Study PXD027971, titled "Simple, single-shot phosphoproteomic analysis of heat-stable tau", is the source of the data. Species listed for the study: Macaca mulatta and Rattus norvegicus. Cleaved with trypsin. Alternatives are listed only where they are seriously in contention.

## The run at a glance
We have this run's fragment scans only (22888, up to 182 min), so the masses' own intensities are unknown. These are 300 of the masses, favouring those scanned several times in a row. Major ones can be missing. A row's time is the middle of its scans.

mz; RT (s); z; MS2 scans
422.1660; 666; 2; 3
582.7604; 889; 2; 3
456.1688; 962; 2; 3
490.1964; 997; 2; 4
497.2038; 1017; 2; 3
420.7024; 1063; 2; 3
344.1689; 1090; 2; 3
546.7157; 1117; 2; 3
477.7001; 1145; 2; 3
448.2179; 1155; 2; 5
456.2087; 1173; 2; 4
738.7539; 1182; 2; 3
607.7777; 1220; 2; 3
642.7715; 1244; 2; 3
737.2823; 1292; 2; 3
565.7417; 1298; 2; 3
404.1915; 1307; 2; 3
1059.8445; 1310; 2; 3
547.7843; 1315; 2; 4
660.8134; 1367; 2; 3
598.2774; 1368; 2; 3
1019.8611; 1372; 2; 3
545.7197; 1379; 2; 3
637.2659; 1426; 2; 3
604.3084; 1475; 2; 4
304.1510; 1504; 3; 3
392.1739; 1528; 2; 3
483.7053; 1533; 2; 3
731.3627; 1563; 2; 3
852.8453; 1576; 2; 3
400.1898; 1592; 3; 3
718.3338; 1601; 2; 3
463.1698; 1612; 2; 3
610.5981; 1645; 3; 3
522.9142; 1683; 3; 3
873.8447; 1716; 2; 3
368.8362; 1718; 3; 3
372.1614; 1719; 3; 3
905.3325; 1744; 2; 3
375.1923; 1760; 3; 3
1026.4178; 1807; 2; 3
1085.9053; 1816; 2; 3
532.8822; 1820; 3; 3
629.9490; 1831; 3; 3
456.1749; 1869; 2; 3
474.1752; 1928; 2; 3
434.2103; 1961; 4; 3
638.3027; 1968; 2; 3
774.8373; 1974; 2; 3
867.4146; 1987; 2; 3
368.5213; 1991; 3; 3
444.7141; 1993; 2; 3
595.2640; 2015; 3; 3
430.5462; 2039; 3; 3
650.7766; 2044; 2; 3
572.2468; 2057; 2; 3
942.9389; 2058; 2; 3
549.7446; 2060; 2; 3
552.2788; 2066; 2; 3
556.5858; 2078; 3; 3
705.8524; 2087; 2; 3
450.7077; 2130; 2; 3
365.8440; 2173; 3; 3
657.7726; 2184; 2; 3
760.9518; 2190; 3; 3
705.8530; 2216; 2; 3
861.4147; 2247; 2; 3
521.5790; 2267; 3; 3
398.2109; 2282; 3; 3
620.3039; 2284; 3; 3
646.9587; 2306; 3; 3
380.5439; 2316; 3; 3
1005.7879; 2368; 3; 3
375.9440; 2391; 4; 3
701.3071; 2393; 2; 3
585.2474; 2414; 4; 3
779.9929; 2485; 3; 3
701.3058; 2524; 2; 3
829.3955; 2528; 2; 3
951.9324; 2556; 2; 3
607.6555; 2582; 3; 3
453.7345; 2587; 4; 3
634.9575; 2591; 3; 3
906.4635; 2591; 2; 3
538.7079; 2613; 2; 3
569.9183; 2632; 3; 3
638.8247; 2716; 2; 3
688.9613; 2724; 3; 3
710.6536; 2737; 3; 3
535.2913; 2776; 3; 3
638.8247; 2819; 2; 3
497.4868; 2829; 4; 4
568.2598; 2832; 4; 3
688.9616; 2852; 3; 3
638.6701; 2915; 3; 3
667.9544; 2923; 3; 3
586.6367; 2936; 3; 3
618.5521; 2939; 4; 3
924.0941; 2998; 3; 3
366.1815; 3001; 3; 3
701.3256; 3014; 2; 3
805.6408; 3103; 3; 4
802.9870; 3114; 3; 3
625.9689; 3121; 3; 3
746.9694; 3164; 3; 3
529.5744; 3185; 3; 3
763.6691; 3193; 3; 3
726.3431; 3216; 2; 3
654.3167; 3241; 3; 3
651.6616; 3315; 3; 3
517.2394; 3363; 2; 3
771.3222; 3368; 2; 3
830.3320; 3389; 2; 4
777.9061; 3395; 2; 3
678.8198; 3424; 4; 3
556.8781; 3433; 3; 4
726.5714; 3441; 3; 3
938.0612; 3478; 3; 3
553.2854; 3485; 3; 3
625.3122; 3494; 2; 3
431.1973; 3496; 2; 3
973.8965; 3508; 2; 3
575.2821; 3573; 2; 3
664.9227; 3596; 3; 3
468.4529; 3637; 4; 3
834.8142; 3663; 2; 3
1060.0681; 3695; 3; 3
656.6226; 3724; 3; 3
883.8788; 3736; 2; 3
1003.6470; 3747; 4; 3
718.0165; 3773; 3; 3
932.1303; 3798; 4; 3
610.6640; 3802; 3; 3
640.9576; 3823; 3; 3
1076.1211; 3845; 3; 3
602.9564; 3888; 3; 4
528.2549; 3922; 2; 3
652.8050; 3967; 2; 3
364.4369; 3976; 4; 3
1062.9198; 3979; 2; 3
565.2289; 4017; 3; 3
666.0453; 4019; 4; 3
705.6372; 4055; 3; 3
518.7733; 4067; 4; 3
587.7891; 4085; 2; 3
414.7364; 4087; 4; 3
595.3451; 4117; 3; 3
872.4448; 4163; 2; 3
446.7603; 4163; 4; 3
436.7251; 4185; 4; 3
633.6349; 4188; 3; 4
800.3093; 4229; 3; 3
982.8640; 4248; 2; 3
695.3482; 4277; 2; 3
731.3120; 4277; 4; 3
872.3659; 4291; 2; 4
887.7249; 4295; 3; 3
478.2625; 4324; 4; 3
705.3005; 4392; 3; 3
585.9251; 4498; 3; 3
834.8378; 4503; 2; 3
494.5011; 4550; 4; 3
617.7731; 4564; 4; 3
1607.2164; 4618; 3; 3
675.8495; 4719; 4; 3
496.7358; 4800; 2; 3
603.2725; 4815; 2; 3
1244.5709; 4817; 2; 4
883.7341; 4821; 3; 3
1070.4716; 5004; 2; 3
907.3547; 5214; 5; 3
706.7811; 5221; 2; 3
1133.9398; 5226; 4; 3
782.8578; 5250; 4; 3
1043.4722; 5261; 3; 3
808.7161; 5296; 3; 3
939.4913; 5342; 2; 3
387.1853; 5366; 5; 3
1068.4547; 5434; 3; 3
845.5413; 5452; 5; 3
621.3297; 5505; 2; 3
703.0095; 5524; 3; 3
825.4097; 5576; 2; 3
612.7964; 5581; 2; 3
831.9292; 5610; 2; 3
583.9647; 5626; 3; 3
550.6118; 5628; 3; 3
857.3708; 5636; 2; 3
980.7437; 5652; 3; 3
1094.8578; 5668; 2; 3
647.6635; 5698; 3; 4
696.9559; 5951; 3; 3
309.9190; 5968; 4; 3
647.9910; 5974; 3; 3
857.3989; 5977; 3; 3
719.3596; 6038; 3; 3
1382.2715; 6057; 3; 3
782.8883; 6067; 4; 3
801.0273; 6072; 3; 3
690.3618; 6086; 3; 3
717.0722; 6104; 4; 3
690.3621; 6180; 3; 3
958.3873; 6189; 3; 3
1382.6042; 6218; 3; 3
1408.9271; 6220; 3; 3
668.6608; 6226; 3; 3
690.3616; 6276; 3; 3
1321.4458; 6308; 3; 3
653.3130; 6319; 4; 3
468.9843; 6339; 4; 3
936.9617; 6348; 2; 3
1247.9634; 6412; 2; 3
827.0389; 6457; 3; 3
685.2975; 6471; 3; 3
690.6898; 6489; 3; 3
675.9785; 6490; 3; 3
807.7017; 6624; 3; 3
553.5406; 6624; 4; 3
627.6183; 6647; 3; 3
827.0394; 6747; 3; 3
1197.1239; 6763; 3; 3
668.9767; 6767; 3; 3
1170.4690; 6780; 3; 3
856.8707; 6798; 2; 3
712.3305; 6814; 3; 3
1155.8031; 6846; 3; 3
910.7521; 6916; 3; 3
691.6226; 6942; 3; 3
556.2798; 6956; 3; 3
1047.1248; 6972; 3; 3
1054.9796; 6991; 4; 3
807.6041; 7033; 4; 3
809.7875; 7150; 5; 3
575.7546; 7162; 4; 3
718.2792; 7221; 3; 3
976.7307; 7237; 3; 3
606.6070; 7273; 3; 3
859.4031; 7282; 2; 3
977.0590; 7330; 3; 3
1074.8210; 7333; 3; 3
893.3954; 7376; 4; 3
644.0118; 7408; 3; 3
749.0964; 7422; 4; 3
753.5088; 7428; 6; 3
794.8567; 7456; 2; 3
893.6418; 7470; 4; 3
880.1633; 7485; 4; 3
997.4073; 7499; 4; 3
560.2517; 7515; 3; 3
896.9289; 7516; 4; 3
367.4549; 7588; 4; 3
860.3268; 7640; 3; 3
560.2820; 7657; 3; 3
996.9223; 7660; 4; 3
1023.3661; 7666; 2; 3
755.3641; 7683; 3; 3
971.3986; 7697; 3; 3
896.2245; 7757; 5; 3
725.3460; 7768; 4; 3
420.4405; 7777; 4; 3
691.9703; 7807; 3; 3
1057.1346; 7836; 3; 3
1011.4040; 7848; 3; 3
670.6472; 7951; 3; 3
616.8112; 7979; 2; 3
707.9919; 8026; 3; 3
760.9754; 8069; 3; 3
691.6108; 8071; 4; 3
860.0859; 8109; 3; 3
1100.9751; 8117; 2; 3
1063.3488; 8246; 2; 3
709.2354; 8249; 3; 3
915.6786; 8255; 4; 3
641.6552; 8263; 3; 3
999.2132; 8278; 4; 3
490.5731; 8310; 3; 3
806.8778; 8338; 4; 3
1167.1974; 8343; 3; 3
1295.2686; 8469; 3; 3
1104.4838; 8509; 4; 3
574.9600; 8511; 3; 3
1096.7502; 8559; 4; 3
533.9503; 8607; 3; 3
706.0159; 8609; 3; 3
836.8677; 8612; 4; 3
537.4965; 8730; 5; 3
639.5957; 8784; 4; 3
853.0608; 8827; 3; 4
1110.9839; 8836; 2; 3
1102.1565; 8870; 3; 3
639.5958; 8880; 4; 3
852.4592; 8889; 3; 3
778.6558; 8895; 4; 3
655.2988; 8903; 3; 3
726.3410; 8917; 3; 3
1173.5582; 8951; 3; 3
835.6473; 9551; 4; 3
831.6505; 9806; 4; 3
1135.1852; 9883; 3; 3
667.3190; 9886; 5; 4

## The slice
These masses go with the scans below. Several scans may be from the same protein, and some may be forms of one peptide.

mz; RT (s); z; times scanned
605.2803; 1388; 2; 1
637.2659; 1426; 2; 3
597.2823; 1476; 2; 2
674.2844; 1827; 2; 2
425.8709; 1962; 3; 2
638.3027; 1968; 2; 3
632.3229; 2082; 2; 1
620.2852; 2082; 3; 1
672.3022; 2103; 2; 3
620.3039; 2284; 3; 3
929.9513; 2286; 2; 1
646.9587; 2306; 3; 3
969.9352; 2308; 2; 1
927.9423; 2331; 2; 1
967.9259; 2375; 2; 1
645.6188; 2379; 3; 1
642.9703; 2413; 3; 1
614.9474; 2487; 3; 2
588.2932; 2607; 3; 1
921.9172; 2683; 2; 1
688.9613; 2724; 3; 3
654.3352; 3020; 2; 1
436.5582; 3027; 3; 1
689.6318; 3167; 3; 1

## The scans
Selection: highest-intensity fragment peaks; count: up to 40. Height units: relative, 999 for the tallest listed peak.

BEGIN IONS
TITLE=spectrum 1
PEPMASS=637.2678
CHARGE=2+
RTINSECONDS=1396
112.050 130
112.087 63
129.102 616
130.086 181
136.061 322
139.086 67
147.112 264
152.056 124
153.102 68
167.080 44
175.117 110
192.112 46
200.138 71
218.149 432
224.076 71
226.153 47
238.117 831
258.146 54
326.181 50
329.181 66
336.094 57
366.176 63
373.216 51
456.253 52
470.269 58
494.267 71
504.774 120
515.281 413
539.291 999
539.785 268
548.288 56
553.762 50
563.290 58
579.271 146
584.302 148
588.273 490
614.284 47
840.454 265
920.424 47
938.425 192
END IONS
Leading candidate: S(+79.97)PAGAKS(+79.97)PAEAK
Match probability: 99%
Protein: Neurofilament heavy polypeptide (Nefh, P16884, Rattus norvegicus)
Fragment matches: y_1-H2O at 129.102, y_1-NH3 at 130.086, y_1 at 147.112, b_2-H3PO4 at 167.080, y_2-H2O at 200.138, y_2 at 218.149, b_3-H3PO4 at 238.117, y_3-H2O at 329.181, b_3 at 336.094, b_5-H3PO4 at 366.176, y_10-H3PO4²⁺ at 456.253, b_6-H3PO4 at 494.267, y_11-H3PO4²⁺ at 504.774, y_5 at 515.281, y_11²⁺ at 553.762, y_6-H3PO4 at 584.302, p-H3PO4²⁺ at 588.273, y_9-H3PO4 at 840.454, y_9-H2O at 920.424, y_9 at 938.425

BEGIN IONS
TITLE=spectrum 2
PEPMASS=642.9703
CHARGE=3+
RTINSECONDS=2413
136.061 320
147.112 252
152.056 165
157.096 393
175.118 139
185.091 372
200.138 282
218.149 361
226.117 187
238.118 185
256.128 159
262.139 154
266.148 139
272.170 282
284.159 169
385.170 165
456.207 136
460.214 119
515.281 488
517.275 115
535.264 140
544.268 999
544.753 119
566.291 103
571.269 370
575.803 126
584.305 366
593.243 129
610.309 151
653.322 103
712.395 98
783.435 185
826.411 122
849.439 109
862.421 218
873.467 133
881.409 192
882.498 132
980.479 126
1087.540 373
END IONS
Leading candidate: SPAEAKS(+79.97)PVVAKS(+79.97)PAEAK
Match probability: 98%
Protein: Neurofilament heavy polypeptide (Nefh, P16884, Rattus norvegicus)
Fragment matches: y_1 at 147.112, a_2 at 157.096, b_2 at 185.091, y_2-H2O at 200.138, y_2 at 218.149, b_3-H2O at 238.118, b_3 at 256.128, b_4 at 385.170, b_5 at 456.207, y_5 at 515.281, b_6-H2O at 566.291, b_6 at 584.305, p-H3PO4³⁺ at 610.309, b_7-H3PO4 at 653.322, y_7-H3PO4 at 712.395, y_8-H3PO4 at 783.435, b_9-H3PO4 at 849.439, y_8 at 881.409, y_9-H3PO4 at 882.498, y_9 at 980.479

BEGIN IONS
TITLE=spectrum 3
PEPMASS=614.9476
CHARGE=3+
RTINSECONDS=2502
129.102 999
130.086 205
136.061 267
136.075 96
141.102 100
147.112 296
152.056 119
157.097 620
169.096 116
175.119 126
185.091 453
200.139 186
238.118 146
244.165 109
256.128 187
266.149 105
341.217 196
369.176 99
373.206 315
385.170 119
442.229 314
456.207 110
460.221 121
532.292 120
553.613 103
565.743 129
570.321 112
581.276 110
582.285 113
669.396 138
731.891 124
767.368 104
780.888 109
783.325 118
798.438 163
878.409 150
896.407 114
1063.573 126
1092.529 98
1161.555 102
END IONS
Leading candidate: SPAEAKS(+79.97)PVEVKS(+79.97)PEK
Match probability: 99%
Protein: Neurofilament heavy polypeptide (Nefh, P16884, Rattus norvegicus)
Fragment matches: y_1-H2O at 129.102, y_1-NH3 at 130.086, int PA-CO at 141.102, y_1 at 147.112, a_2 at 157.097, int PA at 169.096, b_2 at 185.091, int AK at 200.139, b_3-H2O at 238.118, b_3 at 256.128, int PAEA at 369.176, y_3 at 373.206, b_4 at 385.170, y_4-H3PO4 at 442.229, b_5 at 456.207, y_5-H3PO4 at 570.321, y_10-H3PO4²⁺ at 581.276, p-H3PO4³⁺ at 582.285, y_6-H3PO4 at 669.396, y_6 at 767.368, y_14-H3PO4²⁺ at 780.888, y_7-H3PO4 at 798.438, y_7 at 896.407, y_9 at 1092.529, y_10-H3PO4 at 1161.555

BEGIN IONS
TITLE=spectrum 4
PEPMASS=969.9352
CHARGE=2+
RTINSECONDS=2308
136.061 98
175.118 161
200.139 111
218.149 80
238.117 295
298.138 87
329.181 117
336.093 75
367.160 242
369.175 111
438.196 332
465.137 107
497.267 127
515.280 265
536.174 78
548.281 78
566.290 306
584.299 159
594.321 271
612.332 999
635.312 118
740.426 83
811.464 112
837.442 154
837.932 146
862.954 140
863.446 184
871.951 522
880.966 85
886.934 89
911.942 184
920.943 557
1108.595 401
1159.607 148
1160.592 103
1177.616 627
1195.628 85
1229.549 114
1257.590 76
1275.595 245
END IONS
Leading candidate: S(+79.97)PAEAKS(+79.97)PAEAKPPAEAK
Match probability: 99%
Protein: Neurofilament heavy polypeptide (Nefh, P16884, Rattus norvegicus)
Fragment matches: y_2-H2O at 200.139, y_2 at 218.149, b_3-H3PO4 at 238.117, int PAE at 298.138, y_3-H2O at 329.181, b_3 at 336.093, b_4-H3PO4 at 367.160, int PAEA at 369.175, b_5-H3PO4 at 438.196, b_4 at 465.137, y_5-H2O at 497.267, y_5 at 515.280, b_5 at 536.174, b_6-H3PO4 at 566.290, y_6-H2O at 594.321, y_6 at 612.332, y_7 at 740.426, y_8 at 811.464, y_17-H3PO4²⁺ at 837.442, p-H3PO4²⁺ at 920.943, y_11 at 1108.595, y_12-H3PO4 at 1177.616, b_12-H3PO4 at 1229.549, y_12-H2O at 1257.590, y_12 at 1275.595

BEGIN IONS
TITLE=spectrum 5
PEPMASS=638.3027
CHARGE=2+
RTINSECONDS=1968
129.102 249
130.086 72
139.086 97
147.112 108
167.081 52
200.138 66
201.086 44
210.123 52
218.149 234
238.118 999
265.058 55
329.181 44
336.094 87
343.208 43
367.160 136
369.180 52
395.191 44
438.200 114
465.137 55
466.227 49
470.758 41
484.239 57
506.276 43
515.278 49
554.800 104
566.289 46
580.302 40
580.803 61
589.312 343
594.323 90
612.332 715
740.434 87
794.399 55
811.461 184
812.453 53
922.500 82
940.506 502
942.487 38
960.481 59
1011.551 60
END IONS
Relative to scan 4, this peptide measures about 663.27 Da lighter. Shared peaks include scan 4's b_3, b_4, y_2, y_5, y_6, y_7 and y_8.
Leading candidate: S(+79.97)PAEAKPPAEAK
Match probability: 99%
Protein: Neurofilament heavy polypeptide (Nefh, P16884, Rattus norvegicus)
Fragment matches: y_1-H2O at 129.102, y_1-NH3 at 130.086, y_1 at 147.112, b_2-H3PO4 at 167.081, y_2-H2O at 200.138, int AE at 201.086, y_2 at 218.149, b_3-H3PO4 at 238.118, b_2 at 265.058, y_3-H2O at 329.181, b_3 at 336.094, b_4-H3PO4 at 367.160, int PPAE at 395.191, b_5-H3PO4 at 438.200, b_4 at 465.137, int PPAEA at 466.227, y_9²⁺ at 470.758, y_10²⁺ at 506.276, y_5 at 515.278, y_11²⁺ at 554.800, b_6-H3PO4 at 566.289, p-H3PO4²⁺ at 589.312, y_6-H2O at 594.323, y_6 at 612.332, y_7 at 740.434, y_8 at 811.461, y_9-H2O at 922.500, y_9 at 940.506, b_10-H3PO4 at 960.481, y_10 at 1011.551

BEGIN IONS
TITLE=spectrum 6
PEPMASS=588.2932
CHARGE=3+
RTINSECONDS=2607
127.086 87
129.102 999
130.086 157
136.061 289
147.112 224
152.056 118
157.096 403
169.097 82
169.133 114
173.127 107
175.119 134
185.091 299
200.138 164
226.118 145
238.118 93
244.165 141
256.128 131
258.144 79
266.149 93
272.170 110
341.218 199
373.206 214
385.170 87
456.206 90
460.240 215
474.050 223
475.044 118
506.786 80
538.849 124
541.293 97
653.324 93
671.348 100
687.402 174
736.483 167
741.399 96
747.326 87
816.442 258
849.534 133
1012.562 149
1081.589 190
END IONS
Against scan 3, this peptide measures about 79.96 Da lighter. Shared peaks include scan 3's b_2, b_3, b_4, b_5, y_1 and y_3. Shifted by that mass: scan 3's y_6 to 687.402, y_7 to 816.442, y_9 to 1012.562.
Leading candidate: SPAEAKS(+79.97)PVEVKSPEK
Match probability: 99%
Protein: Neurofilament heavy polypeptide (Nefh, P16884, Rattus norvegicus)
Fragment matches: y_1-H2O at 129.102, y_1-NH3 at 130.086, y_1 at 147.112, a_2 at 157.096, int PA at 169.097, b_2 at 185.091, int AK at 200.138, b_3-H2O at 238.118, b_3 at 256.128, y_2-H2O at 258.144, y_3 at 373.206, b_4 at 385.170, b_5 at 456.206, y_4 at 460.240, y_9²⁺ at 506.786, y_10-H3PO4²⁺ at 541.293, b_7-H3PO4 at 653.324, y_6 at 687.402, y_7 at 816.442, y_9 at 1012.562, y_10-H3PO4 at 1081.589

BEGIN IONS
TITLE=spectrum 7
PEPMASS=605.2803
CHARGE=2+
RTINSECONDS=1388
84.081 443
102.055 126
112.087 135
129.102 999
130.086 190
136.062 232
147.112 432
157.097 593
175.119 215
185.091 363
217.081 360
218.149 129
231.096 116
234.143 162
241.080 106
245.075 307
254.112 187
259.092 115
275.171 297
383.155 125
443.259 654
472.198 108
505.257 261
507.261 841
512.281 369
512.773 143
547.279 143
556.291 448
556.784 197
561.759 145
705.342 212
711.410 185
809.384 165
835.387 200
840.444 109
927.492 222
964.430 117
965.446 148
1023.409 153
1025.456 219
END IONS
Leading candidate: SPSEAKS(+79.97)PAGAK
Match probability: 99%
Protein: Neurofilament heavy polypeptide (Nefh, P16884, Rattus norvegicus)
Fragment matches: K-NH3 immonium at 84.081, E immonium at 102.055, y_1-H2O at 129.102, y_1-NH3 at 130.086, y_1 at 147.112, a_2 at 157.097, b_2 at 185.091, int SE at 217.081, y_2 at 218.149, b_3-H2O at 254.112, y_3 at 275.171, b_4-H2O at 383.155, y_5 at 443.259, b_5 at 472.198, y_6-H3PO4 at 512.281, y_11-H3PO4²⁺ at 512.773, p-H3PO4²⁺ at 556.291, y_11²⁺ at 561.759, y_8-H3PO4 at 711.410, y_8 at 809.384, y_9-H3PO4 at 840.444, y_10-H3PO4 at 927.492, y_10 at 1025.456

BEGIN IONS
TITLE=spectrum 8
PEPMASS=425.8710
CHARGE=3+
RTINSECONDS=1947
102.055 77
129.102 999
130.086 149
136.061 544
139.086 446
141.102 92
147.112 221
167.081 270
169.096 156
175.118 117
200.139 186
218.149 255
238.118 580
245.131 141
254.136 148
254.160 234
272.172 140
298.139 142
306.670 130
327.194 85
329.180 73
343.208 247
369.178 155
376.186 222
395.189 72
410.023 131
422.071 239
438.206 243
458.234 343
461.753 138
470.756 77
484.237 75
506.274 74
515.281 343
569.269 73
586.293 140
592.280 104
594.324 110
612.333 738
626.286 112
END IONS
Same neutral mass as scan 5, at another charge and at about the same time. The peaks in common include scan 5's y_1, y_2, y_5, y_6, y_9²⁺ and y_10²⁺.
Leading candidate: S(+79.97)PAEAKPPAEAK
Match probability: 99%
Protein: Neurofilament heavy polypeptide (Nefh, P16884, Rattus norvegicus)
Fragment matches: E immonium at 102.055, y_1-H2O at 129.102, y_1-NH3 at 130.086, y_1 at 147.112, b_2-H3PO4 at 167.081, y_2-H2O at 200.139, y_2 at 218.149, b_3-H3PO4 at 238.118, int PAE at 298.139, y_6²⁺ at 306.670, y_3-H2O at 329.180, int PAEA at 369.178, int PPAE at 395.189, y_9-H2O²⁺ at 461.753, y_9²⁺ at 470.756, y_10²⁺ at 506.274, y_5 at 515.281, y_6-H2O at 594.324, y_6 at 612.333

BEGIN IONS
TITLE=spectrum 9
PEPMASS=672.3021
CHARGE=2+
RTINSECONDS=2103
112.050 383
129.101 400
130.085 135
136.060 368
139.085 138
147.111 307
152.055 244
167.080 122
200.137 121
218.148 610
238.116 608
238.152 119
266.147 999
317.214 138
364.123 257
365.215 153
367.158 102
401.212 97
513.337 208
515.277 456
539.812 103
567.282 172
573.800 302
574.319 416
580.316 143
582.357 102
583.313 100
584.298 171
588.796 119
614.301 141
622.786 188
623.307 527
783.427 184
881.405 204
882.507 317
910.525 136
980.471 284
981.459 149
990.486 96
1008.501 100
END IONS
Compared with scan 2, this peptide measures about 583.30 Da lighter. Shared peaks include that scan's y_1, y_2, y_5, y_8 and y_9.
Leading candidate: S(+79.97)PVVAKS(+79.97)PAEAK
Match probability: 99%
Protein: Neurofilament heavy polypeptide (Nefh, P16884, Rattus norvegicus)
Fragment matches: y_1-H2O at 129.101, y_1-NH3 at 130.085, y_1 at 147.111, b_2-H3PO4 at 167.080, y_2-H2O at 200.137, y_2 at 218.148, b_3-H3PO4 at 266.147, b_3 at 364.123, b_4-H3PO4 at 365.215, y_5 at 515.277, y_11-H3PO4²⁺ at 539.812, y_6-H3PO4 at 584.298, y_11²⁺ at 588.796, p-H3PO4²⁺ at 623.307, y_8-H3PO4 at 783.427, y_8 at 881.405, y_9 at 980.471

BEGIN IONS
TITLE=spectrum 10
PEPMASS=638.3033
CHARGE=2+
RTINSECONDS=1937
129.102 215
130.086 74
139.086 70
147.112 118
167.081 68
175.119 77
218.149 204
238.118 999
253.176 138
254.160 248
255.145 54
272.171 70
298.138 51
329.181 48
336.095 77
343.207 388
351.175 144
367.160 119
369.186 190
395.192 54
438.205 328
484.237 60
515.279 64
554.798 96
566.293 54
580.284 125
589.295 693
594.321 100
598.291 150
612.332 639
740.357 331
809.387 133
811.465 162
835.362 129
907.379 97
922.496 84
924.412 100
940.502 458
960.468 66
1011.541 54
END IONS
Same neutral mass as scan 8, in a different charge state and at about the same time. Shared peaks include scan 8's y_1, y_2, y_5 and y_6.
Leading candidate: S(+79.97)PAEAKPPAEAK
Match probability: 99%
Protein: Neurofilament heavy polypeptide (Nefh, P16884, Rattus norvegicus)
Fragment matches: y_1-H2O at 129.102, y_1-NH3 at 130.086, y_1 at 147.112, b_2-H3PO4 at 167.081, y_2 at 218.149, b_3-H3PO4 at 238.118, int PAE at 298.138, y_3-H2O at 329.181, b_3 at 336.095, b_4-H3PO4 at 367.160, int PPAE at 395.192, y_5 at 515.279, y_11²⁺ at 554.798, b_6-H3PO4 at 566.293, y_6-H2O at 594.321, y_6 at 612.332, y_8 at 811.465, y_9-H2O at 922.496, y_9 at 940.502, b_10-H3PO4 at 960.468, y_10 at 1011.541

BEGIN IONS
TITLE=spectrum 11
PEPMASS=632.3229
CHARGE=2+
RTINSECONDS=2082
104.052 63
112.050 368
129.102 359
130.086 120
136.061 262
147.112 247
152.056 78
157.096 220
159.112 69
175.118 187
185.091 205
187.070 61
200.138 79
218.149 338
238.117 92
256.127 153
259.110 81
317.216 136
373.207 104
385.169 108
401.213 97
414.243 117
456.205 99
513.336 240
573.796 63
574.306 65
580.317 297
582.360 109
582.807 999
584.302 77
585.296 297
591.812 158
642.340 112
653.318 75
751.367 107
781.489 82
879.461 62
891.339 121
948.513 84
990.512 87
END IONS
Compared with scan 2, the neutral mass is about 663.26 Da lighter. The peaks in common include that scan's b_2, b_3, b_4, b_5, b_6, y_1 and y_2. Moved by the same mass: scan 2's y_9 to 317.216 (y_3 here).
Leading candidate: SPAEAKS(+79.97)PVVAK
Match probability: 99%
Protein: Neurofilament heavy polypeptide (Nefh, P16884, Rattus norvegicus)
Fragment matches: y_1-H2O at 129.102, y_1-NH3 at 130.086, y_1 at 147.112, a_2 at 157.096, b_2 at 185.091, y_2-H2O at 200.138, y_2 at 218.149, b_3-H2O at 238.117, b_3 at 256.127, y_3 at 317.216, b_4 at 385.169, b_5 at 456.205, y_5 at 513.336, y_6-H3PO4 at 582.360, b_6 at 584.302, b_7-H3PO4 at 653.318, y_8-H3PO4 at 781.489, y_8 at 879.461, b_10-H3PO4 at 948.513

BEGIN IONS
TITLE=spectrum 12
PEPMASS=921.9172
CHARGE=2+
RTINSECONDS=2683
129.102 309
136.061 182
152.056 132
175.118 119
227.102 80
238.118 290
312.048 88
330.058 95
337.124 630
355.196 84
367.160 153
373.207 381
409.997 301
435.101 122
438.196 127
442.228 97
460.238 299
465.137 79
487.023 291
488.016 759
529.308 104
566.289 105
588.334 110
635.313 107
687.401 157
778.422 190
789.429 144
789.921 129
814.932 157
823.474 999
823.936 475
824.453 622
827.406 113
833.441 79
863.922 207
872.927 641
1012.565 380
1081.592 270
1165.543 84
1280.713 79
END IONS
Compared with scan 6, this peptide measures about 79.96 Da heavier. Recurring here: scan 6's y_3, y_4, y_6 and y_9. Shifted by that mass: that scan's b_4 to 465.137.
Leading candidate: S(+79.97)PAEAKS(+79.97)PVEVKSPEK
Match probability: 99%
Protein: Neurofilament heavy polypeptide (Nefh, P16884, Rattus norvegicus)
Fragment matches: y_1-H2O at 129.102, b_3-H3PO4 at 238.118, y_3-H2O at 355.196, b_4-H3PO4 at 367.160, y_3 at 373.207, b_5-H3PO4 at 438.196, y_4-H2O at 442.228, y_4 at 460.238, b_4 at 465.137, b_6-H3PO4 at 566.289, y_5 at 588.334, y_6 at 687.401, y_15-H3PO4²⁺ at 789.429, p-H3PO4²⁺ at 872.927, y_9 at 1012.565, y_10-H3PO4 at 1081.592, y_12-H3PO4 at 1280.713

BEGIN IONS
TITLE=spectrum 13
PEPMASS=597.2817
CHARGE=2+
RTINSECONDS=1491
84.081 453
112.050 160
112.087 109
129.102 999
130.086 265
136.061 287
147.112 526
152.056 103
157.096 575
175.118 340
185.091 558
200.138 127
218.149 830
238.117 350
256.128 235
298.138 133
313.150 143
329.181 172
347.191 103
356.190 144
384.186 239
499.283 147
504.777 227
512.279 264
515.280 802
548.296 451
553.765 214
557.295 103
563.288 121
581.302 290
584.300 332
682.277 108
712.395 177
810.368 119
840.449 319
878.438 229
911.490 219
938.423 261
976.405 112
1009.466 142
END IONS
Relative to scan 1, this peptide measures about 79.97 Da lighter. Shared peaks include scan 1's y_1, y_2, y_5, y_9 and y_11²⁺. Moved by the same mass: scan 1's b_3 to 256.128.
Leading candidate: SPAGAKS(+79.97)PAEAK
Match probability: 99%
Protein: Neurofilament heavy polypeptide (Nefh, P16884, Rattus norvegicus)
Fragment matches: K-NH3 immonium at 84.081, y_1-H2O at 129.102, y_1-NH3 at 130.086, y_1 at 147.112, a_2 at 157.096, b_2 at 185.091, y_2-H2O at 200.138, y_2 at 218.149, b_3-H2O at 238.117, b_3 at 256.128, int PAE at 298.138, b_4 at 313.150, y_3-H2O at 329.181, y_3 at 347.191, a_5 at 356.190, b_5 at 384.186, y_11-H3PO4²⁺ at 504.777, b_6 at 512.279, y_5 at 515.280, p-H3PO4²⁺ at 548.296, y_11²⁺ at 553.765, b_7-H3PO4 at 581.302, y_6-H3PO4 at 584.300, y_6 at 682.277, y_7-H3PO4 at 712.395, y_7 at 810.368, y_9-H3PO4 at 840.449, b_10-H3PO4 at 878.438, y_10-H3PO4 at 911.490, y_9 at 938.423, b_10 at 976.405, y_10 at 1009.466

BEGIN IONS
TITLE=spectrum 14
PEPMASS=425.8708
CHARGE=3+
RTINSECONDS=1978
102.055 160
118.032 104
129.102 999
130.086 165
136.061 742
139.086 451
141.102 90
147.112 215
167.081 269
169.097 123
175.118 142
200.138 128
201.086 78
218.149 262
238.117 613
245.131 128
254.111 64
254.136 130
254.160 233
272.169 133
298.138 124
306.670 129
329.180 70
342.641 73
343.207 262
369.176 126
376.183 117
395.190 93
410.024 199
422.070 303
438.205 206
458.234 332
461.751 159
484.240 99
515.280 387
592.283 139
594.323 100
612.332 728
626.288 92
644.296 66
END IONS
The same neutral mass as scan 5, at another charge and at about the same time. The peaks in common include scan 5's y_1, y_2, y_5 and y_6.
Leading candidate: S(+79.97)PAEAKPPAEAK
Match probability: 99%
Protein: Neurofilament heavy polypeptide (Nefh, P16884, Rattus norvegicus)
Fragment matches: E immonium at 102.055, y_1-H2O at 129.102, y_1-NH3 at 130.086, y_1 at 147.112, b_2-H3PO4 at 167.081, y_2-H2O at 200.138, y_2 at 218.149, b_3-H3PO4 at 238.117, int PAE at 298.138, y_6²⁺ at 306.670, y_3-H2O at 329.180, int PAEA at 369.176, int PPAE at 395.190, y_9-H2O²⁺ at 461.751, y_5 at 515.280, y_6-H2O at 594.323, y_6 at 612.332

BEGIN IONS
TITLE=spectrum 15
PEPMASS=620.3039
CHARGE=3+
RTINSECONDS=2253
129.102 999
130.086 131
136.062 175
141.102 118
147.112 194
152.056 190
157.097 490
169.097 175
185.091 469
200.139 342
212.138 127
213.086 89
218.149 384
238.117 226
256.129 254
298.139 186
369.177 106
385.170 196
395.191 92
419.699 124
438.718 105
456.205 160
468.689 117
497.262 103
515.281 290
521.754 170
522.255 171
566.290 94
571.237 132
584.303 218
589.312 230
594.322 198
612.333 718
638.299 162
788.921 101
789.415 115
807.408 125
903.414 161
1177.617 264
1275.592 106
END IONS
Against scan 4, the neutral mass is about 79.97 Da lighter. Shared peaks include scan 4's y_2, y_5, y_6 and y_12. Moved by the same mass: scan 4's b_3 to 256.129, b_4 to 385.170, b_5 to 456.205.
Leading candidate: SPAEAKS(+79.97)PAEAKPPAEAK
Match probability: 98%
Protein: Neurofilament heavy polypeptide (Nefh, P16884, Rattus norvegicus)
Fragment matches: y_1-H2O at 129.102, y_1-NH3 at 130.086, int PA-CO at 141.102, y_1 at 147.112, a_2 at 157.097, int PA at 169.097, b_2 at 185.091, y_2-H2O at 200.139, y_2 at 218.149, b_3-H2O at 238.117, b_3 at 256.129, int PAE at 298.139, int PAEA at 369.177, b_4 at 385.170, int PPAE at 395.191, b_5 at 456.205, y_5 at 515.281, b_6-H2O at 566.290, b_6 at 584.303, y_12-H3PO4²⁺ at 589.312, y_6-H2O at 594.322, y_6 at 612.333, y_12²⁺ at 638.299, y_16-H3PO4²⁺ at 788.921, y_12-H3PO4 at 1177.617, y_12 at 1275.592

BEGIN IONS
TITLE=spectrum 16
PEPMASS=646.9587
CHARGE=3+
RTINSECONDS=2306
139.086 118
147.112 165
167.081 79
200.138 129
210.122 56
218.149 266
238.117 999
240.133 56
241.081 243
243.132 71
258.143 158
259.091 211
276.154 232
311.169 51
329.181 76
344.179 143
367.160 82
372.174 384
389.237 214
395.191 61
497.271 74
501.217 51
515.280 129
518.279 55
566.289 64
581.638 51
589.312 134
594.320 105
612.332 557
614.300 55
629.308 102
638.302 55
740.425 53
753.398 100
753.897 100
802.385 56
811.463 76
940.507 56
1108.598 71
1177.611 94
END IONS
Same neutral mass as scan 4, in a different charge state and at about the same time. The peaks in common include scan 4's y_2, y_5, y_6, y_7, y_8 and y_11.
Leading candidate: S(+79.97)PAEAKS(+79.97)PAEAKPPAEAK
Match probability: 99%
Protein: Neurofilament heavy polypeptide (Nefh, P16884, Rattus norvegicus)
Fragment matches: y_1 at 147.112, b_2-H3PO4 at 167.081, y_2-H2O at 200.138, y_2 at 218.149, b_3-H3PO4 at 238.117, y_5²⁺ at 258.143, y_3-H2O at 329.181, b_4-H3PO4 at 367.160, int PPAE at 395.191, y_5-H2O at 497.271, y_5 at 515.280, b_6-H3PO4 at 566.289, y_12-H3PO4²⁺ at 589.312, y_6-H2O at 594.320, y_6 at 612.332, p-H3PO4³⁺ at 614.300, y_12²⁺ at 638.302, y_7 at 740.425, y_15-H3PO4²⁺ at 753.398, y_15-H3PO4²⁺ 13C at 753.897, y_15²⁺ at 802.385, y_8 at 811.463, y_9 at 940.507, y_11 at 1108.598, y_12-H3PO4 at 1177.611

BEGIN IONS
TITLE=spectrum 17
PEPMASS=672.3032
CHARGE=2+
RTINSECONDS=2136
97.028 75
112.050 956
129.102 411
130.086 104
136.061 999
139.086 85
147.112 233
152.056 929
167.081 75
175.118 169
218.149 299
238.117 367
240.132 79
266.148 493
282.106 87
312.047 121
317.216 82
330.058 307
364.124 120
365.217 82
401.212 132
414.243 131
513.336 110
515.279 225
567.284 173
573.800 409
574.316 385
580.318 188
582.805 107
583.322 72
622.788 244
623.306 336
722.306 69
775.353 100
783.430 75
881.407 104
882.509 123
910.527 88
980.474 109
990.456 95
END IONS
Same precursor as scan 9. Shared peaks include that scan's b_3, y_1, y_2, y_5, y_8 and y_9.
Leading candidate: S(+79.97)PVVAKS(+79.97)PAEAK
Match probability: 99%
Protein: Neurofilament heavy polypeptide (Nefh, P16884, Rattus norvegicus)
Fragment matches: y_1-H2O at 129.102, y_1-NH3 at 130.086, y_1 at 147.112, b_2-H3PO4 at 167.081, y_2 at 218.149, b_3-H3PO4 at 266.148, b_3 at 364.124, b_4-H3PO4 at 365.217, y_5 at 515.279, p-H3PO4²⁺ at 623.306, y_8-H3PO4 at 783.430, y_8 at 881.407, y_9 at 980.474

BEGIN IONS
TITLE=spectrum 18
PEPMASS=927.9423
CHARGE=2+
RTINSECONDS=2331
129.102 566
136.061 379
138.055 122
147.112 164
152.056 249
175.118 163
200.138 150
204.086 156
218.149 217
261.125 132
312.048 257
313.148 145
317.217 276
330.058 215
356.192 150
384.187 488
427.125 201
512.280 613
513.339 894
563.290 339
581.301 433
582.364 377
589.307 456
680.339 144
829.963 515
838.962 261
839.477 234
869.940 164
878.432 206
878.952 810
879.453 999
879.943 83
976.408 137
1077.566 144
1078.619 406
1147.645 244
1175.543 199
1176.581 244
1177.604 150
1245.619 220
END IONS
Relative to scan 11, the neutral mass is about 591.24 Da heavier. The peaks in common include that scan's y_1, y_2, y_3, y_5 and y_8. Moved by the same mass: scan 11's b_4 to 976.408 (b_10 here), b_6 to 1175.543 (b_12 here).
Leading candidate: SPAGAKS(+79.97)PAEAKS(+79.97)PVVAK
Match probability: 98%
Protein: Neurofilament heavy polypeptide (Nefh, P16884, Rattus norvegicus)
Fragment matches: y_1-H2O at 129.102, y_1 at 147.112, y_2-H2O at 200.138, y_2 at 218.149, b_4 at 313.148, y_3 at 317.217, a_5 at 356.192, b_5 at 384.187, b_6 at 512.280, y_5 at 513.339, b_7-H3PO4 at 581.301, y_6-H3PO4 at 582.364, y_6 at 680.339, b_10-H3PO4 at 878.432, p-H3PO4²⁺ at 878.952, y_8 at 879.453, b_10 at 976.408, b_12-H3PO4 at 1077.566, y_11-H3PO4 at 1078.619, b_12 at 1175.543, y_11 at 1176.581, y_12-H3PO4 at 1245.619

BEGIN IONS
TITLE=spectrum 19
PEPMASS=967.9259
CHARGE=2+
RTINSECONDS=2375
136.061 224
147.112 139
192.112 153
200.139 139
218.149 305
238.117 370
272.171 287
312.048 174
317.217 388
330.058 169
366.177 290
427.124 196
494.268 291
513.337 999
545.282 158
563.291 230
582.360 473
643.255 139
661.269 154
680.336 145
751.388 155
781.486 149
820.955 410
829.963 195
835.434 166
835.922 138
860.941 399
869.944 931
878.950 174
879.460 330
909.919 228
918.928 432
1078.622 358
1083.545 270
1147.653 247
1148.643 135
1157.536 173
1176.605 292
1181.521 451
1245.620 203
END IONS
Against scan 18, the neutral mass is about 79.97 Da heavier. Shared peaks include that scan's y_1, y_2, y_3, y_5, y_6, y_8 and y_11.
Leading candidate: S(+79.97)PAGAKS(+79.97)PAEAKS(+79.97)PVVAK
Match probability: 98%
Protein: Neurofilament heavy polypeptide (Nefh, P16884, Rattus norvegicus)
Fragment matches: y_1 at 147.112, y_2-H2O at 200.139, y_2 at 218.149, b_3-H3PO4 at 238.117, y_3 at 317.217, b_5-H3PO4 at 366.177, b_6-H3PO4 at 494.268, y_5 at 513.337, y_6-H3PO4 at 582.360, b_7-H3PO4 at 661.269, y_6 at 680.336, y_15-H3PO4²⁺ at 751.388, y_8-H3PO4 at 781.486, y_17-H3PO4²⁺ at 835.434, y_8 at 879.460, p-H3PO4²⁺ at 918.928, y_11-H3PO4 at 1078.622, b_12-H3PO4 at 1157.536, y_11 at 1176.605, y_12-H3PO4 at 1245.620

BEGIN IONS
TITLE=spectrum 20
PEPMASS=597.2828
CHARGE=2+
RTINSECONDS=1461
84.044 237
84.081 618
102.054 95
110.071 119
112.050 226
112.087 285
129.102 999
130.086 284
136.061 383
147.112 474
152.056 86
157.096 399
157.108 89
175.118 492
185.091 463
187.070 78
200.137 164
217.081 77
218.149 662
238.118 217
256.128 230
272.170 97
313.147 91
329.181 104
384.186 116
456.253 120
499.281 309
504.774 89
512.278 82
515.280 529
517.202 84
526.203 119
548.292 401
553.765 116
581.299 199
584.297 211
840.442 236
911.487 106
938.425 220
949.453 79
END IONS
Same precursor as scan 13. Shared peaks include scan 13's b_4, b_5, b_6, y_1, y_2, y_5, y_9 and y_11²⁺.
Leading candidate: SPAGAKS(+79.97)PAEAK
Match probability: 99%
Protein: Neurofilament heavy polypeptide (Nefh, P16884, Rattus norvegicus)
Fragment matches: E-H2O immonium at 84.044, K-NH3 immonium at 84.081, E immonium at 102.054, y_1-H2O at 129.102, y_1-NH3 at 130.086, y_1 at 147.112, a_2 at 157.096, b_2 at 185.091, y_2-H2O at 200.137, y_2 at 218.149, b_3-H2O at 238.118, b_3 at 256.128, b_4 at 313.147, y_3-H2O at 329.181, b_5 at 384.186, y_10-H3PO4²⁺ at 456.253, y_11-H3PO4²⁺ at 504.774, b_6 at 512.278, y_5 at 515.280, p-H3PO4²⁺ at 548.292, y_11²⁺ at 553.765, b_7-H3PO4 at 581.299, y_6-H3PO4 at 584.297, y_9-H3PO4 at 840.442, y_10-H3PO4 at 911.487, y_9 at 938.425

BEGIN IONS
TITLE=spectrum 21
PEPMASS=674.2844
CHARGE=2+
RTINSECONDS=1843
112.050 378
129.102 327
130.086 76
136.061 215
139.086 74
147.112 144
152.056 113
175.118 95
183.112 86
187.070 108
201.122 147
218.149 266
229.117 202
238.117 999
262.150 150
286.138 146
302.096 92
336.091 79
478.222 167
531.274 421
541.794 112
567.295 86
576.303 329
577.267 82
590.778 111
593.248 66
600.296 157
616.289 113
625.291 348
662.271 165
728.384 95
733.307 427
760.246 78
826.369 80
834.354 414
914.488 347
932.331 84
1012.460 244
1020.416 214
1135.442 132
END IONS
Leading candidate: S(+79.97)PASVKS(+79.97)PSEAK
Match probability: 99%
Protein: Neurofilament heavy polypeptide (Nefh, P16884, Rattus norvegicus)
Fragment matches: y_1-H2O at 129.102, y_1-NH3 at 130.086, y_1 at 147.112, y_2-NH3 at 201.122, y_2 at 218.149, b_3-H3PO4 at 238.117, b_3 at 336.091, y_5 at 531.274, y_11-H3PO4²⁺ at 541.794, y_11²⁺ at 590.778, y_6-H3PO4 at 600.296, p-H3PO4²⁺ at 625.291, y_7-H3PO4 at 728.384, y_7 at 826.369, y_9-H3PO4 at 914.488, y_9 at 1012.460

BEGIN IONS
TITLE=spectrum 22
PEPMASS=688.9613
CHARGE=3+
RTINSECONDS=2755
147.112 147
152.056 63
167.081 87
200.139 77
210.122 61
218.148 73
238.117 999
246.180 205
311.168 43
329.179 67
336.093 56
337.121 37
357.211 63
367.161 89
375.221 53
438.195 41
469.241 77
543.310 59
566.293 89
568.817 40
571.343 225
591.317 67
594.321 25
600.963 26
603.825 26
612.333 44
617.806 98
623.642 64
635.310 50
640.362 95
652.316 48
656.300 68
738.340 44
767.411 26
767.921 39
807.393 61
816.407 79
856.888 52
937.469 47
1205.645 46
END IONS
Leading candidate: S(+79.97)PAEAKS(+79.97)PAEAKS(+79.97)PVEVK
Match probability: 95%
Protein: Neurofilament heavy polypeptide (Nefh, P16884, Rattus norvegicus)
Fragment matches: y_1 at 147.112, b_2-H3PO4 at 167.081, int AK at 200.139, b_3-H3PO4 at 238.117, y_2 at 246.180, int EAK-H2O at 311.168, int EAK at 329.179, b_3 at 336.093, y_3-H2O at 357.211, b_4-H3PO4 at 367.161, y_3 at 375.221, b_5-H3PO4 at 438.195, y_8²⁺ at 469.241, b_6-H3PO4 at 566.293, y_11-H3PO4²⁺ at 568.817, y_5 at 571.343, y_11²⁺ at 617.806, y_6-H3PO4 at 640.362, y_12-H3PO4²⁺ at 652.316, p-H3PO4³⁺ at 656.300, y_6 at 738.340, y_15-H3PO4²⁺ at 816.407, y_8 at 937.469

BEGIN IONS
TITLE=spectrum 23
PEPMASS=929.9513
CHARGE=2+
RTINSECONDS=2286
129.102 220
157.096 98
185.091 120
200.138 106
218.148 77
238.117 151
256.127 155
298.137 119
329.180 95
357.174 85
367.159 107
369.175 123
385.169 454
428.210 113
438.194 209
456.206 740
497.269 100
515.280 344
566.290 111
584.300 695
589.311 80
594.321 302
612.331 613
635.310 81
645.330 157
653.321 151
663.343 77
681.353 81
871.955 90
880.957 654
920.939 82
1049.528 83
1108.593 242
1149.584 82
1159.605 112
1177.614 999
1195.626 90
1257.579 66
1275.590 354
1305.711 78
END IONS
Same neutral mass as scan 15, in a different charge state. Shared peaks include scan 15's b_3, b_4, b_5, b_6, y_2, y_5, y_6 and y_12.
Leading candidate: SPAEAKS(+79.97)PAEAKPPAEAK
Match probability: 99%
Protein: Neurofilament heavy polypeptide (Nefh, P16884, Rattus norvegicus)
Fragment matches: y_1-H2O at 129.102, a_2 at 157.096, b_2 at 185.091, y_2-H2O at 200.138, y_2 at 218.148, b_3-H2O at 238.117, b_3 at 256.127, int PAE at 298.137, y_3-H2O at 329.180, a_4 at 357.174, b_4-H2O at 367.159, int PAEA at 369.175, b_4 at 385.169, a_5 at 428.210, b_5-H2O at 438.194, b_5 at 456.206, y_5-H2O at 497.269, y_5 at 515.280, b_6-H2O at 566.290, b_6 at 584.300, y_12-H3PO4²⁺ at 589.311, y_6-H2O at 594.321, y_6 at 612.331, b_7-H3PO4 at 653.321, p-H3PO4²⁺ at 880.957, p-H2O²⁺ at 920.939, y_11 at 1108.593, b_12-H3PO4 at 1149.584, y_12-H3PO4 at 1177.614, y_12-H2O at 1257.579, y_12 at 1275.590, y_13-H3PO4 at 1305.711

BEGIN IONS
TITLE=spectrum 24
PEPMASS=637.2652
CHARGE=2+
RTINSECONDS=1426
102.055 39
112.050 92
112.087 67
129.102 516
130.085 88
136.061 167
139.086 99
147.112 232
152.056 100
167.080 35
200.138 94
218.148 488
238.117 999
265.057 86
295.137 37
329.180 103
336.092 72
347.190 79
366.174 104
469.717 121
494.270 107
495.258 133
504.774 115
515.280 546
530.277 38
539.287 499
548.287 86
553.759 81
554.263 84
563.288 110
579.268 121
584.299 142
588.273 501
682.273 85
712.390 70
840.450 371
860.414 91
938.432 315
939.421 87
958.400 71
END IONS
Same precursor as scan 1. The peaks in common include scan 1's b_3, y_1, y_2, y_5, y_9 and y_11²⁺.
Leading candidate: S(+79.97)PAGAKS(+79.97)PAEAK
Match probability: 99%
Protein: Neurofilament heavy polypeptide (Nefh, P16884, Rattus norvegicus)
Fragment matches: E immonium at 102.055, y_1-H2O at 129.102, y_1-NH3 at 130.085, y_1 at 147.112, b_2-H3PO4 at 167.080, y_2-H2O at 200.138, y_2 at 218.148, b_3-H3PO4 at 238.117, b_2 at 265.057, b_4-H3PO4 at 295.137, y_3-H2O at 329.180, b_3 at 336.092, y_3 at 347.190, b_5-H3PO4 at 366.174, y_9²⁺ at 469.717, b_6-H3PO4 at 494.270, y_11-H3PO4²⁺ at 504.774, y_5 at 515.280, y_11²⁺ at 553.759, y_11²⁺ 13C at 554.263, y_6-H3PO4 at 584.299, p-H3PO4²⁺ at 588.273, y_6 at 682.273, y_7-H3PO4 at 712.390, y_9-H3PO4 at 840.450, y_9 at 938.432, b_10-H3PO4 at 958.400

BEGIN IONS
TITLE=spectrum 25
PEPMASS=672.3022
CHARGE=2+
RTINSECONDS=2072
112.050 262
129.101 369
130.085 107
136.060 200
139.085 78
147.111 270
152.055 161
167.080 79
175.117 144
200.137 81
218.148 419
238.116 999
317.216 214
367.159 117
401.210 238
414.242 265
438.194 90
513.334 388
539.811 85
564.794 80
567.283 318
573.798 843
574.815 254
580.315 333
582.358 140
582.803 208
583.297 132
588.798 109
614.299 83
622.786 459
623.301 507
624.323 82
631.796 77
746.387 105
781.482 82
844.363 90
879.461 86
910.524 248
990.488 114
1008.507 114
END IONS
Against scan 11, the neutral mass is about 79.96 Da heavier. The peaks in common include scan 11's y_1, y_2, y_3, y_5 and y_8.
Leading candidate: S(+79.97)PAEAKS(+79.97)PVVAK
Match probability: 99%
Protein: Neurofilament heavy polypeptide (Nefh, P16884, Rattus norvegicus)
Fragment matches: y_1-H2O at 129.101, y_1-NH3 at 130.085, y_1 at 147.111, b_2-H3PO4 at 167.080, y_2-H2O at 200.137, y_2 at 218.148, b_3-H3PO4 at 238.116, y_3 at 317.216, b_4-H3PO4 at 367.159, b_5-H3PO4 at 438.194, y_5 at 513.334, y_11-H3PO4²⁺ at 539.811, y_6-H3PO4 at 582.358, y_11²⁺ at 588.798, y_8-H3PO4 at 781.482, y_8 at 879.461, y_9-H3PO4 at 910.524, y_9-H2O at 990.488, y_9 at 1008.507

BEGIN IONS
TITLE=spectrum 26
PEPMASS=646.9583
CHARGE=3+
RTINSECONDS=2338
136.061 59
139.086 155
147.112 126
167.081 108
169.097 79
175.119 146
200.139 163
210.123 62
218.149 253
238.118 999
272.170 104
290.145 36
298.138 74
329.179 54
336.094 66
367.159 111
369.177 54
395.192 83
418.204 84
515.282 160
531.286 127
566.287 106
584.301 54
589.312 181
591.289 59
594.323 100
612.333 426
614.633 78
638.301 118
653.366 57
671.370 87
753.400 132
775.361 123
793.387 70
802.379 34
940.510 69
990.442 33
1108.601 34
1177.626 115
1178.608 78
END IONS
The same precursor as scan 16. The peaks in common include that scan's y_1, y_2, y_5, y_6, y_9, y_11, y_12²⁺ and y_15²⁺.
Leading candidate: S(+79.97)PAEAKS(+79.97)PAEAKPPAEAK
Match probability: 99%
Protein: Neurofilament heavy polypeptide (Nefh, P16884, Rattus norvegicus)
Fragment matches: y_1 at 147.112, b_2-H3PO4 at 167.081, int PA at 169.097, y_2-H2O at 200.139, y_2 at 218.149, b_3-H3PO4 at 238.118, int PAE at 298.138, y_3-H2O at 329.179, b_3 at 336.094, b_4-H3PO4 at 367.159, int PAEA at 369.177, int PPAE at 395.192, y_5 at 515.282, b_6-H3PO4 at 566.287, y_12-H3PO4²⁺ at 589.312, y_17³⁺ at 591.289, y_6-H2O at 594.323, y_6 at 612.333, y_12²⁺ at 638.301, y_13-H3PO4²⁺ at 653.366, y_15-H3PO4²⁺ at 753.400, y_15-H2O²⁺ at 793.387, y_15²⁺ at 802.379, y_9 at 940.510, y_11 at 1108.601, y_12-H3PO4 at 1177.626

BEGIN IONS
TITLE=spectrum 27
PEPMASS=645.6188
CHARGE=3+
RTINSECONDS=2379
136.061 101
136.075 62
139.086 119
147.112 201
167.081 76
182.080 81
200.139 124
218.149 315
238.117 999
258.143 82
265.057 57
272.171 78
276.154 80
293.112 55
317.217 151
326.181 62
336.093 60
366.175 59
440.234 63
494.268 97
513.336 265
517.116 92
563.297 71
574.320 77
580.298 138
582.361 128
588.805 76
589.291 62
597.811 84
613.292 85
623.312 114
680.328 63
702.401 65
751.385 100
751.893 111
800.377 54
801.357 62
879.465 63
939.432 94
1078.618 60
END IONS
The same neutral mass as scan 19, in a different charge state and at about the same time. The peaks in common include scan 19's y_1, y_2, y_3, y_5, y_6 and y_8.
Leading candidate: S(+79.97)PAGAKS(+79.97)PAEAKS(+79.97)PVVAK
Match probability: 95%
Protein: Neurofilament heavy polypeptide (Nefh, P16884, Rattus norvegicus)
Fragment matches: y_1 at 147.112, b_2-H3PO4 at 167.081, y_2-H2O at 200.139, y_2 at 218.149, b_3-H3PO4 at 238.117, b_2 at 265.057, y_3 at 317.217, b_3 at 336.093, b_5-H3PO4 at 366.175, y_8²⁺ at 440.234, b_6-H3PO4 at 494.268, y_5 at 513.336, y_6-H3PO4 at 582.361, y_11²⁺ at 588.805, y_12-H3PO4²⁺ at 623.312, y_6 at 680.328, y_15-H3PO4²⁺ at 751.385, y_15-H3PO4²⁺ 13C at 751.893, y_15²⁺ at 800.377, y_8 at 879.465, y_11-H3PO4 at 1078.618

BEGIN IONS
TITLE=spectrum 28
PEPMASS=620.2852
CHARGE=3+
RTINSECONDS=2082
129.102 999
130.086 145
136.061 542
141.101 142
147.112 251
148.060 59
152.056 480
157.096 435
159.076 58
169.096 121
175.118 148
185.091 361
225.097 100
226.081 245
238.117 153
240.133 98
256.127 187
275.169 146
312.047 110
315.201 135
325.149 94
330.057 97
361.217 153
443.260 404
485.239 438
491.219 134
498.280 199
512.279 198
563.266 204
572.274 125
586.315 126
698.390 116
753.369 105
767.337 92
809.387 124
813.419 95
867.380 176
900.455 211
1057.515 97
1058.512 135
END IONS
Against scan 7, the neutral mass is about 649.29 Da heavier. The peaks in common include scan 7's b_2, y_1, y_3, y_5 and y_8.
Leading candidate: SPASVKS(+79.97)PSEAKS(+79.97)PAGAK
Match probability: 75%
Not ruled out: SPASVKSPS(+79.97)EAKS(+79.97)PAGAK (10%)
Protein: Neurofilament heavy polypeptide (Nefh, P16884, Rattus norvegicus)
Fragment matches under the best match: y_1-H2O at 129.102, y_1-NH3 at 130.086, y_1 at 147.112, a_2 at 157.096, b_2 at 185.091, b_3-H2O at 238.117, b_3 at 256.127, y_3 at 275.169, int SVK at 315.201, b_4-H2O at 325.149, y_5 at 443.260, y_6-H3PO4 at 512.279, y_15-H3PO4²⁺ at 753.369, y_8 at 809.387

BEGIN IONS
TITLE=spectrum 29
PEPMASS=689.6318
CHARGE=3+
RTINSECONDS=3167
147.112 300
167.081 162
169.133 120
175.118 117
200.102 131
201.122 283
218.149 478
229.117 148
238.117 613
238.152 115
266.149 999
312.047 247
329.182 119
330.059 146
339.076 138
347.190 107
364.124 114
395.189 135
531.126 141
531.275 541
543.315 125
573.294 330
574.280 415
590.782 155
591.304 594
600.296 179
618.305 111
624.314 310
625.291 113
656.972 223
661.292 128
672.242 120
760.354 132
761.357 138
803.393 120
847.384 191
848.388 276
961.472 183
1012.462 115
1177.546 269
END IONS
Compared with scan 21, this peptide measures about 719.32 Da heavier. Recurring here: scan 21's y_1, y_2, y_5, y_9 and y_11²⁺.
Leading candidate: S(+79.97)PVEVKS(+79.97)PASVKS(+79.97)PSEAK
Match probability: 55%
Not ruled out: S(+79.97)PVEVKS(+79.97)PAS(+79.97)VKSPSEAK (40%)
Protein: Neurofilament heavy polypeptide (Nefh, P16884, Rattus norvegicus)
Fragment matches under the best match: y_1 at 147.112, b_2-H3PO4 at 167.081, y_2-NH3 at 201.122, y_2 at 218.149, int VE at 229.117, b_3-H3PO4 at 266.149, y_3-H2O at 329.182, y_3 at 347.190, b_3 at 364.124, b_4-H3PO4 at 395.189, y_5 at 531.275, y_11²⁺ at 590.782, y_6-H3PO4 at 600.296, y_12-H3PO4²⁺ at 625.291, p-H3PO4³⁺ at 656.972, y_15-H3PO4²⁺ at 803.393, y_9 at 1012.462

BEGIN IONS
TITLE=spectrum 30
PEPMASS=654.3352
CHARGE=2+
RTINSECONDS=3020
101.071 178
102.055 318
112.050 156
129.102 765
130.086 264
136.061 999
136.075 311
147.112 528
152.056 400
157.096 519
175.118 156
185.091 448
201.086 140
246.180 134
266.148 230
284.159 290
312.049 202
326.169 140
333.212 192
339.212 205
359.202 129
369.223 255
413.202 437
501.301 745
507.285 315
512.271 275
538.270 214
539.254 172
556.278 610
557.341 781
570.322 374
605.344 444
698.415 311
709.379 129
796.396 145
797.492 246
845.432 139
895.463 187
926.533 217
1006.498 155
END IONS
Leading candidate: SPVEVKS(+79.97)PASVK
Match probability: 99%
Protein: Neurofilament heavy polypeptide (Nefh, P16884, Rattus norvegicus)
Fragment matches: E immonium at 102.055, y_1-H2O at 129.102, y_1-NH3 at 130.086, y_1 at 147.112, a_2 at 157.096, b_2 at 185.091, y_2 at 246.180, b_3-H2O at 266.148, b_3 at 284.159, int PVE at 326.169, y_3 at 333.212, b_4 at 413.202, y_5 at 501.301, b_5 at 512.271, y_6-H3PO4 at 570.322, p-H3PO4²⁺ at 605.344, y_7-H3PO4 at 698.415, b_7-H3PO4 at 709.379, y_7 at 796.396, y_8-H3PO4 at 797.492, y_8 at 895.463, y_9-H3PO4 at 926.533, y_9-H2O at 1006.498

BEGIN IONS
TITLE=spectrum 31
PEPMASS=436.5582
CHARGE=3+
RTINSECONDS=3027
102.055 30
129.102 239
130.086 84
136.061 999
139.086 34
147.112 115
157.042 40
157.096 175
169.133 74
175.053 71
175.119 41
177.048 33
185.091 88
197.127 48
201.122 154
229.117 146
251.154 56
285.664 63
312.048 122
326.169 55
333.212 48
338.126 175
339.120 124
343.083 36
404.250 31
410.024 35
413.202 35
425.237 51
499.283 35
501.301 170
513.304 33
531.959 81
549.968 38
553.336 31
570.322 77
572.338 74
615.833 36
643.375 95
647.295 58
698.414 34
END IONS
Same neutral mass as scan 30, at another charge and at about the same time. The peaks in common include scan 30's b_2, b_4, y_1, y_3 and y_5.
Leading candidate: SPVEVKS(+79.97)PASVK
Match probability: 99%
Protein: Neurofilament heavy polypeptide (Nefh, P16884, Rattus norvegicus)
Fragment matches: E immonium at 102.055, y_1-H2O at 129.102, y_1-NH3 at 130.086, y_1 at 147.112, a_2 at 157.096, b_2 at 185.091, y_5²⁺ at 251.154, y_6-H3PO4²⁺ at 285.664, int PVE at 326.169, y_3 at 333.212, y_4 at 404.250, b_4 at 413.202, int PVEV at 425.237, y_5 at 501.301, y_10-H3PO4²⁺ at 513.304, int PVEVK at 553.336, y_6-H3PO4 at 570.322, y_7-H3PO4 at 698.414

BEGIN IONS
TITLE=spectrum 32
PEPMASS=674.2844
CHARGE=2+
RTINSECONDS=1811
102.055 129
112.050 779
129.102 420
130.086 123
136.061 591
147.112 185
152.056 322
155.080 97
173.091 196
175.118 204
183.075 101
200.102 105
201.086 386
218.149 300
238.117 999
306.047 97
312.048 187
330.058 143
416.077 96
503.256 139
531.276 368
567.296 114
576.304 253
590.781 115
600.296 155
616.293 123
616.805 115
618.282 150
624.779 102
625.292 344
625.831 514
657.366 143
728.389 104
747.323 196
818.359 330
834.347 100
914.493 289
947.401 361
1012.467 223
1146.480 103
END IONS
The same precursor as scan 21. Shared peaks include scan 21's y_1, y_2, y_5, y_9 and y_11²⁺.
Leading candidate: S(+79.97)PASVKS(+79.97)PSEAK
Match probability: 99%
Protein: Neurofilament heavy polypeptide (Nefh, P16884, Rattus norvegicus)
Fragment matches: E immonium at 102.055, y_1-H2O at 129.102, y_1-NH3 at 130.086, y_1 at 147.112, y_2 at 218.149, b_3-H3PO4 at 238.117, y_5 at 531.276, y_11²⁺ at 590.781, y_6-H3PO4 at 600.296, p-H3PO4²⁺ at 625.292, y_7-H3PO4 at 728.389, y_9-H3PO4 at 914.493, y_9 at 1012.467

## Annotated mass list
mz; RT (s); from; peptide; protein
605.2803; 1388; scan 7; SPSEAKS(+79.97)PAGAK; Nefh
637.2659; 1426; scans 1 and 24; S(+79.97)PAGAKS(+79.97)PAEAK; Nefh
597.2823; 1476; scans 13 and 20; SPAGAKS(+79.97)PAEAK; Nefh
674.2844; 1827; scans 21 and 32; S(+79.97)PASVKS(+79.97)PSEAK; Nefh
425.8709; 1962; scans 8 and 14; S(+79.97)PAEAKPPAEAK; Nefh
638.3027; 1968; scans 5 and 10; S(+79.97)PAEAKPPAEAK; Nefh
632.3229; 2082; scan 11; SPAEAKS(+79.97)PVVAK; Nefh
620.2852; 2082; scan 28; SPASVKS(+79.97)PSEAKS(+79.97)PAGAK (site uncertain); Nefh
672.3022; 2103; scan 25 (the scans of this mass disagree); S(+79.97)PAEAKS(+79.97)PVVAK; Nefh
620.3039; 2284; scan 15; SPAEAKS(+79.97)PAEAKPPAEAK; Nefh
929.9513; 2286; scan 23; SPAEAKS(+79.97)PAEAKPPAEAK; Nefh
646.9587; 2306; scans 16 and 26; S(+79.97)PAEAKS(+79.97)PAEAKPPAEAK; Nefh
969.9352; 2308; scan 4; S(+79.97)PAEAKS(+79.97)PAEAKPPAEAK; Nefh
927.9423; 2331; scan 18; SPAGAKS(+79.97)PAEAKS(+79.97)PVVAK; Nefh
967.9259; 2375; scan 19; S(+79.97)PAGAKS(+79.97)PAEAKS(+79.97)PVVAK; Nefh
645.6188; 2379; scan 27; S(+79.97)PAGAKS(+79.97)PAEAKS(+79.97)PVVAK; Nefh
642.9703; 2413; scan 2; SPAEAKS(+79.97)PVVAKS(+79.97)PAEAK; Nefh
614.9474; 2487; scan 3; SPAEAKS(+79.97)PVEVKS(+79.97)PEK; Nefh
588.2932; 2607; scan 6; SPAEAKS(+79.97)PVEVKSPEK; Nefh
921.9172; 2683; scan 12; S(+79.97)PAEAKS(+79.97)PVEVKSPEK; Nefh
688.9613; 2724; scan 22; S(+79.97)PAEAKS(+79.97)PAEAKS(+79.97)PVEVK; Nefh
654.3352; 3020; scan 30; SPVEVKS(+79.97)PASVK; Nefh
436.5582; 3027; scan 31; SPVEVKS(+79.97)PASVK; Nefh
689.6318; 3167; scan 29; S(+79.97)PVEVKS(+79.97)PASVKS(+79.97)PSEAK (site uncertain); Nefh

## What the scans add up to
- Scans 1, 2, 3, 4, 5, 6, 7, 8, 9, 10, 11, 12, 13, 14, 15, 16, 17, 18, 19, 20, 21, 22, 23, 24, 25, 26, 27, 28, 29, 30, 31 and 32: 14 peptides of Neurofilament heavy polypeptide (Nefh, P16884, Rattus norvegicus). These scans cover residues 678-731 and 744-765 of its 1072 residues.